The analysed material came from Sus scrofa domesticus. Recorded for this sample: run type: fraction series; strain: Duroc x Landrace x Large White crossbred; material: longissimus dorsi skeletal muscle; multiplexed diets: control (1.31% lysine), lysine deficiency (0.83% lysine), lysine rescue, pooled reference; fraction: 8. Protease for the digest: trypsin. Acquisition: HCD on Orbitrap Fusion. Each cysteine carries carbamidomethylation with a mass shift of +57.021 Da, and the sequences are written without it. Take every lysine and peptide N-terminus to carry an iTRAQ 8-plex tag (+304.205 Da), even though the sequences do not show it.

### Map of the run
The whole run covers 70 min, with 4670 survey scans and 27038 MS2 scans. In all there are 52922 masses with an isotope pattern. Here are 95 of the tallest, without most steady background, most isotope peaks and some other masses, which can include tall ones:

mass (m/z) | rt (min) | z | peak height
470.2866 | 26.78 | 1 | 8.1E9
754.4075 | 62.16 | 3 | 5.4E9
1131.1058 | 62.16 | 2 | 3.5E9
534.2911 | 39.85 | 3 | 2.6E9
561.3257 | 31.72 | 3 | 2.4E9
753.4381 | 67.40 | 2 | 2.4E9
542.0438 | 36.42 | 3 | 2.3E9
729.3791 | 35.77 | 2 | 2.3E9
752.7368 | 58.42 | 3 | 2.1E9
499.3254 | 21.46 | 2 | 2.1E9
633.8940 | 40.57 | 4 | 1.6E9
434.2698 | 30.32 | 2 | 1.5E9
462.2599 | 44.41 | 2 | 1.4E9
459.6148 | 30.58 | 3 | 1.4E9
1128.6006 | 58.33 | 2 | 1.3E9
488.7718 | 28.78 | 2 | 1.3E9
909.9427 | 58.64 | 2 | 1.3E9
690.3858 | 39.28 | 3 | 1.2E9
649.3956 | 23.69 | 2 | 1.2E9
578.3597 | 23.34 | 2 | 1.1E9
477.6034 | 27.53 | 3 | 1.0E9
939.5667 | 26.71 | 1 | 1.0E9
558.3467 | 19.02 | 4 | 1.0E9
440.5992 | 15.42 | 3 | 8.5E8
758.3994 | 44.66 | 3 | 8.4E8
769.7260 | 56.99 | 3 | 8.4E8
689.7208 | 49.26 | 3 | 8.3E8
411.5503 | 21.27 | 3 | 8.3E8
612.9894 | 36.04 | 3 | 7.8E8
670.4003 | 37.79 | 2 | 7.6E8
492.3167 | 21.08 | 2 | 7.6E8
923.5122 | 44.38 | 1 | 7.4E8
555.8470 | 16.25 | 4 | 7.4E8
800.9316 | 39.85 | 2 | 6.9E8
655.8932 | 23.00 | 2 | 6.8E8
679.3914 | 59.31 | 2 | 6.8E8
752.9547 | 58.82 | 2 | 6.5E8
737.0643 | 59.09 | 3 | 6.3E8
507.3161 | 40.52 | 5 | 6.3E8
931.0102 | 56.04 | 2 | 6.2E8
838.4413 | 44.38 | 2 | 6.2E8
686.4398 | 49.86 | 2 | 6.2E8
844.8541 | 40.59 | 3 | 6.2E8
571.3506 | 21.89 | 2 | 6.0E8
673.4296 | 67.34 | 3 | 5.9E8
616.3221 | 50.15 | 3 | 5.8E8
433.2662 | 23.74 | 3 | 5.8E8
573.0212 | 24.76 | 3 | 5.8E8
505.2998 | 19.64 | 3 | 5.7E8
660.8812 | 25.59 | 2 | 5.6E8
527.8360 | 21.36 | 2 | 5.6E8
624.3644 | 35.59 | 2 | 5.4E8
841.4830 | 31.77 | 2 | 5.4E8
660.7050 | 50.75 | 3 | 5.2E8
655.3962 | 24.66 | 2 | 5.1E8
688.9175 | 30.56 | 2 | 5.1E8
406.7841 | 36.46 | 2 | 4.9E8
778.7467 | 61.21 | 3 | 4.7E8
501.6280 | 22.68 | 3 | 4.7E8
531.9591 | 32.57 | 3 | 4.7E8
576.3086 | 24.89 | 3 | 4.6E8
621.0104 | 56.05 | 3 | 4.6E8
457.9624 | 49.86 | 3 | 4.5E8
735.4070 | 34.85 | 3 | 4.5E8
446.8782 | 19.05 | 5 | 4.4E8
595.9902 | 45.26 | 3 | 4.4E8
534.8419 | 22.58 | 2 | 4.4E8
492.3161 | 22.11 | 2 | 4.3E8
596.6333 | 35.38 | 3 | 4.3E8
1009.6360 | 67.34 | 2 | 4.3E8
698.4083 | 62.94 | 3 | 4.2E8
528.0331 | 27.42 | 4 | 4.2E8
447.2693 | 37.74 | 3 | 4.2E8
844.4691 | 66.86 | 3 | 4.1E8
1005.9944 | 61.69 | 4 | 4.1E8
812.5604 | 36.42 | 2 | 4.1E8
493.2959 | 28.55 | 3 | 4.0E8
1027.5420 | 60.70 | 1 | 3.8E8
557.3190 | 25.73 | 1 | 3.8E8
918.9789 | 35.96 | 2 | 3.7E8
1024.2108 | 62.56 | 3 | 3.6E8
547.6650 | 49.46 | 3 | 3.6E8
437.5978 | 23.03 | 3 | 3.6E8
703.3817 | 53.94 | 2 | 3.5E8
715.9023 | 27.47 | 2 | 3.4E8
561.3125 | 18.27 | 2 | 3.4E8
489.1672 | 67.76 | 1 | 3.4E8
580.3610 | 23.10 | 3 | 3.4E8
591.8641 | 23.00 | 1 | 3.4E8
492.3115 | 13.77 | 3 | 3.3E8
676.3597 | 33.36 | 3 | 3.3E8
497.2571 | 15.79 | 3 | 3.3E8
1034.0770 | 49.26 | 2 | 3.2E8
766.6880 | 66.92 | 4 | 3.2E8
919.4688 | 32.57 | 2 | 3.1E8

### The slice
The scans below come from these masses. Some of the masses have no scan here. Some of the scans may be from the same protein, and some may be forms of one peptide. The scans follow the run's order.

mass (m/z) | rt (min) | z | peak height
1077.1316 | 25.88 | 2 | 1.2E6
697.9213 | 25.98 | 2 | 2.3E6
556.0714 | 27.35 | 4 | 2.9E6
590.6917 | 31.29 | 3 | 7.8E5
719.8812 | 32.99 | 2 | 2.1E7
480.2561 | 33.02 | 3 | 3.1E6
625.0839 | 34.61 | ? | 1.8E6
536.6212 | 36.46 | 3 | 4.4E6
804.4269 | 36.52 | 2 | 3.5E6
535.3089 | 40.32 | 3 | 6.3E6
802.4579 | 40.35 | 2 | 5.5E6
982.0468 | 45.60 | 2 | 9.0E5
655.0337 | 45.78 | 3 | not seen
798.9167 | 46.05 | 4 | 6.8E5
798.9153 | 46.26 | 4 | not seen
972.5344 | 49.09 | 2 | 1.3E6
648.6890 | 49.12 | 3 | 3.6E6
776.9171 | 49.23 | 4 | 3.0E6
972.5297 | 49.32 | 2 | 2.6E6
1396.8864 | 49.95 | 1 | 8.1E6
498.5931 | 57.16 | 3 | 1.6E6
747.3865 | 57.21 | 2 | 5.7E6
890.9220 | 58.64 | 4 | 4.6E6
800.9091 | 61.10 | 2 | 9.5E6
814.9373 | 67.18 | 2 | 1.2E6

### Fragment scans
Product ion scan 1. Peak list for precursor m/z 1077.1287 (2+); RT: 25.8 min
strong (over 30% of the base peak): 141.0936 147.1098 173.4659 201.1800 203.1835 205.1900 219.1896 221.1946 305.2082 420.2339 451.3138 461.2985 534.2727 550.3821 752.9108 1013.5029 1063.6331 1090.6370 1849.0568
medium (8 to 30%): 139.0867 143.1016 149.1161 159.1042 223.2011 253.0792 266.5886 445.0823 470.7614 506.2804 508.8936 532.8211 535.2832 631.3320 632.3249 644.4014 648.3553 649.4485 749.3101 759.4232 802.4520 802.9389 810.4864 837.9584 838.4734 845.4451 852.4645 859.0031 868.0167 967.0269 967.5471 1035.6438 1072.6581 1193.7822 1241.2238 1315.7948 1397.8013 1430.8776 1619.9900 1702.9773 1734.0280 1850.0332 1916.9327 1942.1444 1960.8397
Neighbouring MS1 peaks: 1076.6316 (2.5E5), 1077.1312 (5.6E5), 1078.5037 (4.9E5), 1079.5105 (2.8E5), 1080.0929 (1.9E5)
Sequence: DNPKPSQEVVK (0.98)
From: [histone H3]-lysine(4) N-trimethyltransferase (A0A8D0IWG3)
Annotated peaks:
  451.3138 y1
  550.3821 y2
  649.4485 y3
  1090.6370 y7
  1619.9900 y9
  810.4864 y9++
  1734.0280 y10
  420.2339 b1
  534.2727 b2
  631.3320 b3
  1063.6331 b4
  752.9108 b8++
  802.4520 b9++
  1702.9773 b10
  859.0031 y10-NH3++
  506.2804 a2
  644.4014 int NPK

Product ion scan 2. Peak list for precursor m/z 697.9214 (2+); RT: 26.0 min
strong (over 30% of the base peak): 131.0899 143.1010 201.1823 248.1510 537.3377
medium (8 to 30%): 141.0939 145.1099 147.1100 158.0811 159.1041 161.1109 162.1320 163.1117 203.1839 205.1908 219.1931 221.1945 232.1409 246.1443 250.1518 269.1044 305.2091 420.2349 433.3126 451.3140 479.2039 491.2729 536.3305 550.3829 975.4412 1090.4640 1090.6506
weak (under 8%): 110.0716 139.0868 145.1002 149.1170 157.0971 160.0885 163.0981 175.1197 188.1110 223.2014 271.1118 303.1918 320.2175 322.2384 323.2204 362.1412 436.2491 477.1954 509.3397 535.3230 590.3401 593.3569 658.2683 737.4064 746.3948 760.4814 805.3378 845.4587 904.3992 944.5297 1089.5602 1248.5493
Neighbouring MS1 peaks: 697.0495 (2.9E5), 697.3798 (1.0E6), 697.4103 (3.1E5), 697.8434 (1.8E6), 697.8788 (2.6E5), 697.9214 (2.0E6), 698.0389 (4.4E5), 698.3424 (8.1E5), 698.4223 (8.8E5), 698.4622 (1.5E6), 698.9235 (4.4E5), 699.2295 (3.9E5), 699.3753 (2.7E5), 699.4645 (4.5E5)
Sequence: PSQEVVK (0.45)
From: [histone H3]-lysine(4) N-trimethyltransferase (A0A8D0IWG3), if the peptide is right
Annotated peaks:
  451.3140 y1
  550.3829 y2
  746.3948 b4
  845.4587 b5
  944.5297 b6
  760.4814 y4-H2O
  305.2091 tag ion

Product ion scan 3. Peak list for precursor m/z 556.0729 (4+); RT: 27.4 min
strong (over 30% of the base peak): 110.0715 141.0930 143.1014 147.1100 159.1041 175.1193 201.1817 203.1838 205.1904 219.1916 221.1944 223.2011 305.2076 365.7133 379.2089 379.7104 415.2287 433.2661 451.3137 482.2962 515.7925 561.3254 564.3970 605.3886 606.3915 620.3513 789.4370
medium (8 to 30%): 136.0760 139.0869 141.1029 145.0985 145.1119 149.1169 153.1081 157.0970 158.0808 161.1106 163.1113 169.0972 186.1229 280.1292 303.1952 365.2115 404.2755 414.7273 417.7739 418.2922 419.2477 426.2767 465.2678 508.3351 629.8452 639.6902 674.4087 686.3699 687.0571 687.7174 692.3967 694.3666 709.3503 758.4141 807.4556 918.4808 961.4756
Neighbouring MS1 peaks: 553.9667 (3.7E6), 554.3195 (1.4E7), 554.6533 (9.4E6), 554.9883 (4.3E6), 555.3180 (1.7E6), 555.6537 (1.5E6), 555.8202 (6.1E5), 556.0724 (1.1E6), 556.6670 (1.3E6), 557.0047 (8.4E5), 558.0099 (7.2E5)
Sequence: NKYEDEINKR (0.90)
From: Keratin, type II cytoskeletal 1 (KRT1, P04264, Homo sapiens) (or a close relative), a common contaminant
Annotated peaks:
  175.1193 y1
  417.7739 y4++
  482.2962 y5++
  419.2477 b1
  426.2767 b2++
  629.8452 b5++
  694.3666 b6++
  136.0760 imm Y

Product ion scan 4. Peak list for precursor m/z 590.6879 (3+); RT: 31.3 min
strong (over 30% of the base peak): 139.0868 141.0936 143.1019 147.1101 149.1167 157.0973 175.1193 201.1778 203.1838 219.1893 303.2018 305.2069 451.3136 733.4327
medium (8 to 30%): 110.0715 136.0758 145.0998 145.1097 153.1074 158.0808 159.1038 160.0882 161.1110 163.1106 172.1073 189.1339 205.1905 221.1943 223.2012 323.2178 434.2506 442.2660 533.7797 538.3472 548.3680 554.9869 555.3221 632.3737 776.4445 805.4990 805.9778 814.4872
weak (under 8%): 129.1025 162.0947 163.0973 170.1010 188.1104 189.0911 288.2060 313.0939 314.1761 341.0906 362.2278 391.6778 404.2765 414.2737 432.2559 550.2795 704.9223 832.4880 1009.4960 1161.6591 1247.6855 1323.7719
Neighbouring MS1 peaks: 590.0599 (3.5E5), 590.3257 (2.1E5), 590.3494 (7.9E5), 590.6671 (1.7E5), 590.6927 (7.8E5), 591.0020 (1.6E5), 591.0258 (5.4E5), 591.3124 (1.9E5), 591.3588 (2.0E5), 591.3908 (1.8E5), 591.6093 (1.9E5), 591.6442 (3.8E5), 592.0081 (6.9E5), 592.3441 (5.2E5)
Sequence: GGSKSISISVAR (0.50)
From: Keratin, type II cytoskeletal 1 (KRT1, P04264, Homo sapiens) (or a close relative), a common contaminant, if the peptide is right
Annotated peaks:
  175.1193 y1
  432.2559 y4
  632.3737 y6
  832.4880 y8
  704.9223 y11++
  362.2278 b1
  814.4872 y8-H2O

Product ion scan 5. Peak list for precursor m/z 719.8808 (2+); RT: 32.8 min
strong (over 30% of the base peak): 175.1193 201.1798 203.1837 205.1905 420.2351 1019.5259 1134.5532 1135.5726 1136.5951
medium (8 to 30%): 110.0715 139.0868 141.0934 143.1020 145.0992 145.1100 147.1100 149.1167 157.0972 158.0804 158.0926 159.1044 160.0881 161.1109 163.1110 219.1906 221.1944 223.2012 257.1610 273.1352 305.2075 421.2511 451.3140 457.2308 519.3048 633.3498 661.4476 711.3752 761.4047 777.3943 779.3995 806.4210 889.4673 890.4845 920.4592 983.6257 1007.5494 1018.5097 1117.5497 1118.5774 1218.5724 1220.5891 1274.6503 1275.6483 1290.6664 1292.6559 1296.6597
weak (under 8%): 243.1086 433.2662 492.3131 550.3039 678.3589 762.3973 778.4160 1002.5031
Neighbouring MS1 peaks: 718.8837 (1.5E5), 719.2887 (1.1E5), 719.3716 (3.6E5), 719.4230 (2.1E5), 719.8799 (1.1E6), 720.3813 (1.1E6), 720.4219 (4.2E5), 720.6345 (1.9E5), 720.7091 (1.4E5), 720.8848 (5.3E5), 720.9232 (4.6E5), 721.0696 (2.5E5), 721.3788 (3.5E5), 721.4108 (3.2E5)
Sequence: DVNQQEFVR (0.99)
From: Small ribosomal subunit protein eS19 (RPS19, Q29308)
Annotated peaks:
  175.1193 y1
  421.2511 y3
  550.3039 y4
  678.3589 y5
  806.4210 y6
  920.4592 y7
  1019.5259 y8
  420.2351 b1
  519.3048 b2
  633.3498 b3
  761.4047 b4
  889.4673 b5
  1018.5097 b6
  158.0926 y1-NH3
  257.1610 y2-NH3
  1002.5031 y8-NH3
  711.3752 precursor-NH3++

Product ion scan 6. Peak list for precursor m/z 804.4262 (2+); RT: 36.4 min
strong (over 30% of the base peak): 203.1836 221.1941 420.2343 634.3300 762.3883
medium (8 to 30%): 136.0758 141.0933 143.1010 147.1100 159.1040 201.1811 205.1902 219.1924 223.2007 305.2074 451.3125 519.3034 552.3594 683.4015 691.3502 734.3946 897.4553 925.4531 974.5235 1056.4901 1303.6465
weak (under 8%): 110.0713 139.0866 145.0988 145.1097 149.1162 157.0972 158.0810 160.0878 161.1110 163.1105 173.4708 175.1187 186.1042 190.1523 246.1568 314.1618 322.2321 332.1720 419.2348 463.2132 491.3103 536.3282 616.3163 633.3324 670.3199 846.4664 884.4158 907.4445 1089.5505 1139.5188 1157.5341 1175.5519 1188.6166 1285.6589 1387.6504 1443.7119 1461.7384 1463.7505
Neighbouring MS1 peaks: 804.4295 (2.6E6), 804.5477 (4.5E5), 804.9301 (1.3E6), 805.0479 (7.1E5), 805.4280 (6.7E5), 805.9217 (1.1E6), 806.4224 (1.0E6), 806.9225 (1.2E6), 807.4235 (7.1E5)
Sequence: DVDGAYMTK (0.99)
From: Keratin, type II cytoskeletal 1 (KRT1, P04264, Homo sapiens) (or a close relative), a common contaminant
Annotated peaks:
  451.3125 y1
  552.3594 y2
  683.4015 y3
  846.4664 y4
  974.5235 y6
  1089.5505 y7
  1188.6166 y8
  420.2343 b1
  519.3034 b2
  634.3300 b3
  691.3502 b4
  762.3883 b5
  925.4531 b6
  1056.4901 b7
  1157.5341 b8
  616.3163 b3-H2O
  907.4445 b6-H2O
  1139.5188 b8-H2O
  491.3103 a2
  734.3946 a5
  897.4553 a6
  136.0758 imm Y

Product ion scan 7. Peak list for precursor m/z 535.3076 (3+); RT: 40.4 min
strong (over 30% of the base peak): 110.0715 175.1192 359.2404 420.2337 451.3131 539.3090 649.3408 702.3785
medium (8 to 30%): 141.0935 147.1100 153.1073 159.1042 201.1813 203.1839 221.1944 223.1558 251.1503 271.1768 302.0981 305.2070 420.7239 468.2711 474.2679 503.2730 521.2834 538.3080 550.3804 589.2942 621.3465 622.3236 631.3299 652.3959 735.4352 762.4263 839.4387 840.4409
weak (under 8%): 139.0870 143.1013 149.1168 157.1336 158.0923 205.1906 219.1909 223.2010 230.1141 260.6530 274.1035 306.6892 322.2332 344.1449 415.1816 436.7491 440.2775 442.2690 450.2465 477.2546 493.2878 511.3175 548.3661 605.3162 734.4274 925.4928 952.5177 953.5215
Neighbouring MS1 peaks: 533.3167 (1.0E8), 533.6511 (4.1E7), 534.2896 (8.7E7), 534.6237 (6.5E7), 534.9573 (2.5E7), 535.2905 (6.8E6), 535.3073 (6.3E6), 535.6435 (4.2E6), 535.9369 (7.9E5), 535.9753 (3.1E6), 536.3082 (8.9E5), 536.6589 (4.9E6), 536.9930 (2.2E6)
Sequence: YALTGDEVK (0.99)
From: 40S ribosomal protein S4 (A0A8D1GVT0)
Annotated peaks:
  451.3131 y1
  550.3804 y2
  952.5177 y6
  468.2711 b1
  539.3090 b2
  652.3959 b3
  925.4928 b6
  735.4352 b4-H2O
  440.2775 a1
  511.3175 a2

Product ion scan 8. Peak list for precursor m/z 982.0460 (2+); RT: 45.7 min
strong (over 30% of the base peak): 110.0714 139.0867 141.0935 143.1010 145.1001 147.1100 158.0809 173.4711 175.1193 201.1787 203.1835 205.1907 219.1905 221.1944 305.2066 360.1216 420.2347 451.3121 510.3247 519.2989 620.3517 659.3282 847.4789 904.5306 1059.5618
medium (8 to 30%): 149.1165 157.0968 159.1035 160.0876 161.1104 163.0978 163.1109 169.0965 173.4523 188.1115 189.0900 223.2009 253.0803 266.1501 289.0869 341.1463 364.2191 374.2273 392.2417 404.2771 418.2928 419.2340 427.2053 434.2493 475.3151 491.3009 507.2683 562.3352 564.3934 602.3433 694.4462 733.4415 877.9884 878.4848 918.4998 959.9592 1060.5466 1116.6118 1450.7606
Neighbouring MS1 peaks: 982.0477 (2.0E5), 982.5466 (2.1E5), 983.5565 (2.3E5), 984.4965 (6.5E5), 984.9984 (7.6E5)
Sequence: DVTLNPDPNEIK (0.99)
From: isopentenyl-diphosphate Delta-isomerase (LOC100625049, A0A8D1I6N1)
Annotated peaks:
  451.3121 y1
  564.3934 y2
  904.5306 y5
  1116.6118 y7
  420.2347 b1
  519.2989 b2
  620.3517 b3
  733.4415 b4
  847.4789 b5
  1059.5618 b7
  602.3433 b3-H2O
  392.2417 a1
  491.3009 a2

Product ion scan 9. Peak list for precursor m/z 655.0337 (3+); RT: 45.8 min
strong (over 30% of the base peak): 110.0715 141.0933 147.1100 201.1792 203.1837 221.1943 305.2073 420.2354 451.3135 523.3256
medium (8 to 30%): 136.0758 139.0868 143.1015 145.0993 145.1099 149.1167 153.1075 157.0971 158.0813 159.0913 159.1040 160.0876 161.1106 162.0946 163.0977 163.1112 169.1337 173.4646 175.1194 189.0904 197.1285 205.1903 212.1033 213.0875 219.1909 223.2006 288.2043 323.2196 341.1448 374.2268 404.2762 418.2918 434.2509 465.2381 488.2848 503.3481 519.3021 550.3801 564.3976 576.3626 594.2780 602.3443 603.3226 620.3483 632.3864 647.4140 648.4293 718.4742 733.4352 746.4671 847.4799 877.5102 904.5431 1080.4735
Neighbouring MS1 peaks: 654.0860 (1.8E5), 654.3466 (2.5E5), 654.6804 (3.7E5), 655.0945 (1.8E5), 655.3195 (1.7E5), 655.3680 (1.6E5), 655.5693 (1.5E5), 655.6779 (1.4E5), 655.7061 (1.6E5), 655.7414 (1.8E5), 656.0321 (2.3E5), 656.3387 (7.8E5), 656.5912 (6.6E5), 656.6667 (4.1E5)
Same neutral mass as scan 8, in a different charge state and at about the same time. The peaks in common include scan 8's b1, b2, b3, b4, b5, y1, y2 and y5.
Sequence: DVTLNPDPNEIK (0.99)
From: isopentenyl-diphosphate Delta-isomerase (LOC100625049, A0A8D1I6N1)
Annotated peaks:
  451.3135 y1
  564.3976 y2
  904.5431 y5
  420.2354 b1
  519.3021 b2
  620.3483 b3
  733.4352 b4
  847.4799 b5
  602.3443 b3-H2O
  341.1448 int PNE
  305.2073 tag ion

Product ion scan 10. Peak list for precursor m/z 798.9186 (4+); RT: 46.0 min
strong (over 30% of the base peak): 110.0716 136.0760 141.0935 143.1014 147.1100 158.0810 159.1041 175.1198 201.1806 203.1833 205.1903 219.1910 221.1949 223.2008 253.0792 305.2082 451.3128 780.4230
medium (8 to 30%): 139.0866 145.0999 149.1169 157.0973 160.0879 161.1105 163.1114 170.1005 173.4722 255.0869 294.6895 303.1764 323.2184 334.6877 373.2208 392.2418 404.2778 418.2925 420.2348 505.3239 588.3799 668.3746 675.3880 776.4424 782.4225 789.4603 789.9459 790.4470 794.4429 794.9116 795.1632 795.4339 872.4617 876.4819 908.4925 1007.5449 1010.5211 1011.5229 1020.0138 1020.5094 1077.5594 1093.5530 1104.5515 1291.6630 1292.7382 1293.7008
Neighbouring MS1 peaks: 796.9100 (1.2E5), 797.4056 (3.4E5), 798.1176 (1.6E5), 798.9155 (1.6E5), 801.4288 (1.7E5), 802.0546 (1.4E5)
Sequence: SLSTTNVFACSDRPTVIYSSNHK (0.99)
From: DNA damage-binding protein 1 (A0A8D0TXF6)
Annotated peaks:
  451.3128 y1
  588.3799 y2
  294.6895 y2++
  789.4603 y4
  876.4819 y5
  1020.0138 y15++
  1093.5530 y16++
  392.2418 b1
  505.3239 b2
  794.4429 b5
  908.4925 b6
  1007.5449 b7
  1077.5594 b17++
  668.3746 y9-NH3++
  675.3880 b4-H2O
  776.4424 b5-H2O
  110.0716 imm H
  136.0760 imm Y
  305.2082 tag ion
  1020.5094 y15++ isotope

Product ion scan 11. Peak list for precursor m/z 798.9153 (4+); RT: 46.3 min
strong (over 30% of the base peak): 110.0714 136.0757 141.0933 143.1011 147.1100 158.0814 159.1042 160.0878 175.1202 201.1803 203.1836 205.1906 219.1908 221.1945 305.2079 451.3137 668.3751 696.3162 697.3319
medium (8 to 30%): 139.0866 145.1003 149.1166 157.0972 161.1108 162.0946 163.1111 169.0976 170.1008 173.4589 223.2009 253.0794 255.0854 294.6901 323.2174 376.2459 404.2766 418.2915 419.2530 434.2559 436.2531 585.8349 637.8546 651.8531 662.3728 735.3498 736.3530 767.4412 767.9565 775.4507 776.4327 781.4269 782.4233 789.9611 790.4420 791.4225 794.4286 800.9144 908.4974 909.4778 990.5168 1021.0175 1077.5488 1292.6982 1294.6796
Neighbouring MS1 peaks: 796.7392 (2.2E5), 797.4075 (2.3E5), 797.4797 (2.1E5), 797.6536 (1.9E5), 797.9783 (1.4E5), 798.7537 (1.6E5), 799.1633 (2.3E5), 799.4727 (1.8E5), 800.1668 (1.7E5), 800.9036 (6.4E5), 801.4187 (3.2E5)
Same precursor as scan 10 and at about the same time. Recurring here: that scan's b6, b17++, y1 and y2++.
Sequence: SLSTTNVFACSDRPTVIYSSNHK (0.60)
From: DNA damage-binding protein 1 (A0A8D0TXF6), if the peptide is right
Annotated peaks:
  451.3137 y1
  294.6901 y2++
  908.4974 b6
  1021.0175 b16++
  1077.5488 b17++
  668.3751 y9-NH3++
  776.4327 b5-H2O
  990.5168 b7-NH3
  794.4286 precursor-H2O++++
  110.0714 imm H
  136.0757 imm Y
  305.2079 tag ion

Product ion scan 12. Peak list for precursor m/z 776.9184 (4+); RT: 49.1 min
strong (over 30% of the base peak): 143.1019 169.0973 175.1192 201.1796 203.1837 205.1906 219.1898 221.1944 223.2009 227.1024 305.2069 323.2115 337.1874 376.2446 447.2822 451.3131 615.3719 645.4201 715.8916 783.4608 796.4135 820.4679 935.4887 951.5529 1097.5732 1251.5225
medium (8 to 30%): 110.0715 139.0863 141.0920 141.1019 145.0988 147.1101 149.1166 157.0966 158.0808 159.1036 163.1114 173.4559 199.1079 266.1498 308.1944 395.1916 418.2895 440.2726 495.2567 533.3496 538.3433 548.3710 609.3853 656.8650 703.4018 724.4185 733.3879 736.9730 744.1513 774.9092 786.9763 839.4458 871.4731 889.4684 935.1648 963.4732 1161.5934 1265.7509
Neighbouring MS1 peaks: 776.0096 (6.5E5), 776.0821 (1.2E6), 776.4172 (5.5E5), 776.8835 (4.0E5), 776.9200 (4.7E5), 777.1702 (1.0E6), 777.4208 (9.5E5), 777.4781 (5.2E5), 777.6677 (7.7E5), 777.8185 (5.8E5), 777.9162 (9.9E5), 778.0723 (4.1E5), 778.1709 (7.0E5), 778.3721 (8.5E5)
Sequence: unidentified

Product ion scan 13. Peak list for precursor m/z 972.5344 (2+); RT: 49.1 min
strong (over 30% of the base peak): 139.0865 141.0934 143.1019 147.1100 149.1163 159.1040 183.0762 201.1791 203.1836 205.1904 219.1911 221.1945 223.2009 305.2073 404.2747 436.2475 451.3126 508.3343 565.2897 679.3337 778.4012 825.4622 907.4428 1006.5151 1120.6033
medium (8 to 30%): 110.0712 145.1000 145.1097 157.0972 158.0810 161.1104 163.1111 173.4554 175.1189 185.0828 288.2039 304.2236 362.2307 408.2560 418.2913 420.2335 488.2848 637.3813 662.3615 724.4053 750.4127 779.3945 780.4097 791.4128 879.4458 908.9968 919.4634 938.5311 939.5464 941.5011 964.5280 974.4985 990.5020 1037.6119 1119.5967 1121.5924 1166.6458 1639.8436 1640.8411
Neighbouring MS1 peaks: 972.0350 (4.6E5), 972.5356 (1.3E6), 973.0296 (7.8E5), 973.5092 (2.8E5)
Sequence: MENVEVITSEGK (0.99)
From: [histone H3]-lysine(4) N-trimethyltransferase (A0A8D0IWG3)
Annotated peaks:
  451.3126 y1
  508.3343 y2
  637.3813 y3
  724.4053 y4
  825.4622 y5
  938.5311 y6
  1037.6119 y7
  1166.6458 y8
  436.2475 b1
  565.2897 b2
  679.3337 b3
  778.4012 b4
  907.4428 b5
  1006.5151 b6
  1119.5967 b7
  408.2560 a1
  879.4458 a5
  1120.6033 b7 isotope

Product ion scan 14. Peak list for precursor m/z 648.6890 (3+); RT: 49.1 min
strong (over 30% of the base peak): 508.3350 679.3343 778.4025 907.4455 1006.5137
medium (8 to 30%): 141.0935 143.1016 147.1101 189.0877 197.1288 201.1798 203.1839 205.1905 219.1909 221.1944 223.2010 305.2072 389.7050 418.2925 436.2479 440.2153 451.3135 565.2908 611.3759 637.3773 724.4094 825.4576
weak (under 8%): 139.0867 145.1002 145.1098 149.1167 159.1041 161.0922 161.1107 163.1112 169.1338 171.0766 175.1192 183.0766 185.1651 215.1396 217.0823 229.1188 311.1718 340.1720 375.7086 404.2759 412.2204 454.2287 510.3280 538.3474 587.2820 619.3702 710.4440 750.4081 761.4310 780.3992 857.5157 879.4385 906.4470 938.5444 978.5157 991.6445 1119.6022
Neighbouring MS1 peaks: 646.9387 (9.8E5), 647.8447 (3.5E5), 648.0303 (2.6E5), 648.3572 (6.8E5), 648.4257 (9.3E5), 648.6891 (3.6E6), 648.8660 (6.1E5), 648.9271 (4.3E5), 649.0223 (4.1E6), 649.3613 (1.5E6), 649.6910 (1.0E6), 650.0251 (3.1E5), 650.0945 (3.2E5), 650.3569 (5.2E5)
Same neutral mass as scan 13, at another charge and at about the same time. The peaks in common include scan 13's b6, b7, y1, y2, y3, y4, y5 and y6.
Sequence: MENVEVITSEGK (0.99)
From: [histone H3]-lysine(4) N-trimethyltransferase (A0A8D0IWG3)
Annotated peaks:
  451.3135 y1
  508.3350 y2
  637.3773 y3
  724.4094 y4
  825.4576 y5
  938.5444 y6
  436.2479 b1
  565.2908 b2
  679.3343 b3
  778.4025 b4
  907.4455 b5
  1006.5137 b6
  1119.6022 b7
  619.3702 y3-H2O
  750.4081 a4
  978.5157 a6
  161.0922 int TS-CO
  171.0766 int TS-H2O
  189.0877 int TS
  197.1288 int IT-H2O
  215.1396 int IT
  217.0823 int SE
  229.1188 int VE

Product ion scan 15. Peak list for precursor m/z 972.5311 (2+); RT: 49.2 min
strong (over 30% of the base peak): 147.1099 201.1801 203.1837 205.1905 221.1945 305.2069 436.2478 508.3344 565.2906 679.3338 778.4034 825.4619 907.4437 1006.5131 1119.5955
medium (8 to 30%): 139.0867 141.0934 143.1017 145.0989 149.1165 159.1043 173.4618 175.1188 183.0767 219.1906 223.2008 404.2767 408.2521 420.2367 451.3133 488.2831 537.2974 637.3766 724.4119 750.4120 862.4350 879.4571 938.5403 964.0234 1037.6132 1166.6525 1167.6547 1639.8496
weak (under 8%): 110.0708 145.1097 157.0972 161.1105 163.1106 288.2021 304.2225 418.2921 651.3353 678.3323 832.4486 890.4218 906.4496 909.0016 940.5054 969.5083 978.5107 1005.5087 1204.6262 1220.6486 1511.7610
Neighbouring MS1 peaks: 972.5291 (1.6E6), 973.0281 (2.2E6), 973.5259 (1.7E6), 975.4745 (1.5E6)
The same neutral mass as scan 14, at another charge and at about the same time. Recurring here: that scan's b6, b7, y1, y2, y3, y4, y5 and y6.
Sequence: MENVEVITSEGK (0.99)
From: [histone H3]-lysine(4) N-trimethyltransferase (A0A8D0IWG3)
Annotated peaks:
  451.3133 y1
  508.3344 y2
  637.3766 y3
  724.4119 y4
  825.4619 y5
  938.5403 y6
  1037.6132 y7
  1166.6525 y8
  436.2478 b1
  565.2906 b2
  679.3338 b3
  778.4034 b4
  907.4437 b5
  1006.5131 b6
  1119.5955 b7
  1220.6486 b8
  890.4218 b5-NH3
  408.2521 a1
  537.2974 a2
  651.3353 a3
  750.4120 a4
  978.5107 a6
  964.0234 precursor-NH3++
  1167.6547 y8 isotope

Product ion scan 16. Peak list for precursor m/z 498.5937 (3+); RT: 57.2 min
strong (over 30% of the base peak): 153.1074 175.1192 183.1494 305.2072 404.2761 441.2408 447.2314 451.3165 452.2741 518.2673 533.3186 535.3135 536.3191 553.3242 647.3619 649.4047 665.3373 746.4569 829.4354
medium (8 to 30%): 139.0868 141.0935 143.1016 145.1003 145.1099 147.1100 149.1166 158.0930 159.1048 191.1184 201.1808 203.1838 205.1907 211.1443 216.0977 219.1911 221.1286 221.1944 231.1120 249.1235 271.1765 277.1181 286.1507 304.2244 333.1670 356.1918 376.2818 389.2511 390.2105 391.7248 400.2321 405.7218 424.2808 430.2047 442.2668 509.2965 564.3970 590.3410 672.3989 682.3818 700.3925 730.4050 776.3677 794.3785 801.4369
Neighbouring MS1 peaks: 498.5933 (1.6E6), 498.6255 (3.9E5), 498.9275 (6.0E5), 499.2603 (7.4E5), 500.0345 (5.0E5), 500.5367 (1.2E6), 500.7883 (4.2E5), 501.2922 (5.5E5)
Sequence: FTFEFAGSQR (0.99)
From: Myozenin 3 (MYOZ3, A0A287AAV2)
Annotated peaks:
  175.1192 y1
  390.2105 y3
  447.2314 y4
  518.2673 y5
  665.3373 y6
  333.1670 y6++
  794.3785 y7
  452.2741 b1
  553.3242 b2
  700.3925 b3
  829.4354 b4
  158.0930 y1-NH3
  286.1507 y2-NH3
  430.2047 y4-NH3
  776.3677 y7-H2O
  535.3135 b2-H2O
  682.3818 b3-H2O
  424.2808 a1
  672.3989 a3
  216.0977 int AGS
Another precursor seems to contribute: VEGGTPLFTLR, 3+, precursor 498.63. Ions: y3 389.2511, y4 536.3191, b3 590.3410, b4 647.3619, y5 649.4047, y6 746.4569

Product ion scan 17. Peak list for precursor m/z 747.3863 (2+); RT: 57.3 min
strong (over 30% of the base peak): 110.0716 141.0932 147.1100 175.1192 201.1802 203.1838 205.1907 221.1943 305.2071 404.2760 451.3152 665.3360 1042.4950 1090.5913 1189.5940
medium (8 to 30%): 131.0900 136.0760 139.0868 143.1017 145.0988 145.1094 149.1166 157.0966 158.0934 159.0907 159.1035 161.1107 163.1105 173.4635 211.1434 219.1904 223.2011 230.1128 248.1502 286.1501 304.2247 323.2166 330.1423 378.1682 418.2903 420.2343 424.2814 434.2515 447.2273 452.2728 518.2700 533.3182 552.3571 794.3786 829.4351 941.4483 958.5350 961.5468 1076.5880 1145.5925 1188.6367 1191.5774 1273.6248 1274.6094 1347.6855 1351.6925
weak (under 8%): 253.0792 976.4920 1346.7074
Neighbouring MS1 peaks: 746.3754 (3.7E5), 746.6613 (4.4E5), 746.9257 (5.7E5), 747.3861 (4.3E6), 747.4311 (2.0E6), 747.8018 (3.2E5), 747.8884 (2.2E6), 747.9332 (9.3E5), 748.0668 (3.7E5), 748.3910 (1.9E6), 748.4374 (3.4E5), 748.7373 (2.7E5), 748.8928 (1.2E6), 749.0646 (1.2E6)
Same neutral mass as scan 16, at another charge and at about the same time. Shared peaks include scan 16's b1, b4, y1, y4, y5, y6 and y7.
Sequence: FTFEFAGSQR (0.99)
From: Myozenin 3 (MYOZ3, A0A287AAV2)
Annotated peaks:
  175.1192 y1
  447.2273 y4
  518.2700 y5
  665.3360 y6
  794.3786 y7
  941.4483 y8
  1042.4950 y9
  452.2728 b1
  829.4351 b4
  976.4920 b5
  1191.5774 b8
  158.0934 y1-NH3
  286.1501 y2-NH3
  424.2814 a1
  378.1682 int TFE

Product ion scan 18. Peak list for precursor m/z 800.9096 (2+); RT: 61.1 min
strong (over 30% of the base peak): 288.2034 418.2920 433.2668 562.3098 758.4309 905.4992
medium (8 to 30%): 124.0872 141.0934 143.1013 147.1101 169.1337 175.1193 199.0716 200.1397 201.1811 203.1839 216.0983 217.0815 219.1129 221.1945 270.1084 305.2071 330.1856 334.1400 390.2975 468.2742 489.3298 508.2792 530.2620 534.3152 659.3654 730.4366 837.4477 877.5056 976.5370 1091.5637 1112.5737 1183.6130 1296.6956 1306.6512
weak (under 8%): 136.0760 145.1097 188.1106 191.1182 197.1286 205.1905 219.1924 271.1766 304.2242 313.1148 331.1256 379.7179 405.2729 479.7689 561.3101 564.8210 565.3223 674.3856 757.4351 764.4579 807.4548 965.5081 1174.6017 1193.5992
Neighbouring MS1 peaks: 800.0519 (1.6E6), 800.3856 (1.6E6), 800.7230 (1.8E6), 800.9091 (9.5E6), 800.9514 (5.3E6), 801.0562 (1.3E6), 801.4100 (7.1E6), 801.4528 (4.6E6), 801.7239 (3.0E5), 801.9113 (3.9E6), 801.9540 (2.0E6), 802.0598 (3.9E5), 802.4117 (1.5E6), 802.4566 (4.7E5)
Sequence: QEPVFADTNIY (0.99)
From: [histone H3]-lysine(4) N-trimethyltransferase (A0A8D0IWG3)
Annotated peaks:
  433.2668 b1
  562.3098 b2
  659.3654 b3
  758.4309 b4
  905.4992 b5
  976.5370 b6
  1091.5637 b7
  1306.6512 b9
  1174.6017 b8-H2O
  405.2729 a1
  534.3152 a2
  730.4366 a4
  877.5056 a5
  313.1148 int DTN-H2O
  331.1256 int DTN
  334.1400 int FAD
  530.2620 int PVFAD
  136.0760 imm Y

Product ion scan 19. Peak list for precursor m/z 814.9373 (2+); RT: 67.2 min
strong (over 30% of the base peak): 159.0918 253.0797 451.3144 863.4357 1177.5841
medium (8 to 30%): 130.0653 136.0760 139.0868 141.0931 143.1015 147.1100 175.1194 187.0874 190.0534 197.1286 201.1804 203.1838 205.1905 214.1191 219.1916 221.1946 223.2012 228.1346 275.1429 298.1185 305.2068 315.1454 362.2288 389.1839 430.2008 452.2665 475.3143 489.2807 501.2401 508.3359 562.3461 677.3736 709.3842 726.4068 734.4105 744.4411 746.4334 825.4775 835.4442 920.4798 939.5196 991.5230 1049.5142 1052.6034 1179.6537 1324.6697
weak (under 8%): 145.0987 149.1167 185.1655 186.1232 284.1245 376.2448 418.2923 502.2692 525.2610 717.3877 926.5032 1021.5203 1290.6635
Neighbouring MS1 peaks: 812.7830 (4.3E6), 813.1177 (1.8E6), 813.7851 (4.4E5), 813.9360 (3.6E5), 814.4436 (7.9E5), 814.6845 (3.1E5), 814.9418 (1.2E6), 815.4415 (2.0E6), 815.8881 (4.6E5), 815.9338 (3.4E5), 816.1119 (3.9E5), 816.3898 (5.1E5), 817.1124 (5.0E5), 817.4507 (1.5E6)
Sequence: FWAADVIFAER (0.70)
From: [histone H3]-lysine(4) N-trimethyltransferase (A0A8D0IWG3), if the peptide is right
Annotated peaks:
  175.1194 y1
  734.4105 y6
  920.4798 y8
  991.5230 y9
  1177.5841 y10
  709.3842 b3
  717.3877 y6-NH3
  159.0918 imm W

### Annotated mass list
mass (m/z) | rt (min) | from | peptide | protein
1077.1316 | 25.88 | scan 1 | DNPKPSQEVVK | [histone H3]-lysine(4) N-trimethyltransferase (A0A8D0IWG3)
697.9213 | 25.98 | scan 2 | PSQEVVK (only a guess) | [histone H3]-lysine(4) N-trimethyltransferase (A0A8D0IWG3), if the peptide is right
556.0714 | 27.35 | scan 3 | NKYEDEINKR | KRT1 of Homo sapiens (or a close relative), a contaminant
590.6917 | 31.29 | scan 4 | GGSKSISISVAR (only a guess) | KRT1 of Homo sapiens (or a close relative), a contaminant, if the peptide is right
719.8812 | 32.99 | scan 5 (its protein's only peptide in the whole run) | DVNQQEFVR | RPS19 (rests on one peptide)
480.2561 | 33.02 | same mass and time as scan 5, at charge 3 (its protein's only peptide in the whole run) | DVNQQEFVR | RPS19 (rests on one peptide)
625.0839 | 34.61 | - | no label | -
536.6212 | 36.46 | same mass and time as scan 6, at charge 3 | DVDGAYMTK | KRT1 of Homo sapiens (or a close relative), a contaminant
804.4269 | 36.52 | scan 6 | DVDGAYMTK | KRT1 of Homo sapiens (or a close relative), a contaminant
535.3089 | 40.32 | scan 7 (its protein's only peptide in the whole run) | YALTGDEVK | 40S ribosomal protein S4 (A0A8D1GVT0) (rests on one peptide)
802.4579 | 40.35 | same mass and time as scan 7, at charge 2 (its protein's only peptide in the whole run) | YALTGDEVK | 40S ribosomal protein S4 (A0A8D1GVT0) (rests on one peptide)
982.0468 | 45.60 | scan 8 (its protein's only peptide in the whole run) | DVTLNPDPNEIK | isopentenyl-diphosphate Delta-isomerase (A0A8D1I6N1) (rests on one peptide)
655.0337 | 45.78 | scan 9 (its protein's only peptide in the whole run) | DVTLNPDPNEIK | isopentenyl-diphosphate Delta-isomerase (A0A8D1I6N1) (rests on one peptide)
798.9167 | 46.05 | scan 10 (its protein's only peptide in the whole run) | SLSTTNVFACSDRPTVIYSSNHK | DNA damage-binding protein 1 (A0A8D0TXF6) (rests on one peptide)
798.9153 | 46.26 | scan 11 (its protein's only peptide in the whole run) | SLSTTNVFACSDRPTVIYSSNHK (uncertain) | DNA damage-binding protein 1 (A0A8D0TXF6), if the peptide is right (rests on one peptide)
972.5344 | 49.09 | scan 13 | MENVEVITSEGK | [histone H3]-lysine(4) N-trimethyltransferase (A0A8D0IWG3)
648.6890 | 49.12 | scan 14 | MENVEVITSEGK | [histone H3]-lysine(4) N-trimethyltransferase (A0A8D0IWG3)
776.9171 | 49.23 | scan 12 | no label | -
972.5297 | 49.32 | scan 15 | MENVEVITSEGK | [histone H3]-lysine(4) N-trimethyltransferase (A0A8D0IWG3)
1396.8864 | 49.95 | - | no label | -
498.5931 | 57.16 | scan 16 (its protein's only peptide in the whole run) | FTFEFAGSQR | MYOZ3 (rests on one peptide)
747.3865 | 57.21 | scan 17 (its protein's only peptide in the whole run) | FTFEFAGSQR | MYOZ3 (rests on one peptide)
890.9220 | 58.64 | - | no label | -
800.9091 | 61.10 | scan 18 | QEPVFADTNIY | [histone H3]-lysine(4) N-trimethyltransferase (A0A8D0IWG3)
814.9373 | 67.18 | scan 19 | FWAADVIFAER (uncertain) | [histone H3]-lysine(4) N-trimethyltransferase (A0A8D0IWG3), if the peptide is right

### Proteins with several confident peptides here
- Scans 1, 13, 14, 15 and 18: 3 peptides of [histone H3]-lysine(4) N-trimethyltransferase (A0A8D0IWG3). These scans cover residues 6-17, 342-352 and 388-398 of its 539 residues. Scans 2 and 19 may belong here too.
- Scans 3 and 6: 2 peptides of Keratin, type II cytoskeletal 1 (KRT1, P04264, Homo sapiens), a common contaminant. These scans cover residues 268-277 and 290-298 of its 644 residues. Scan 4 may belong here too.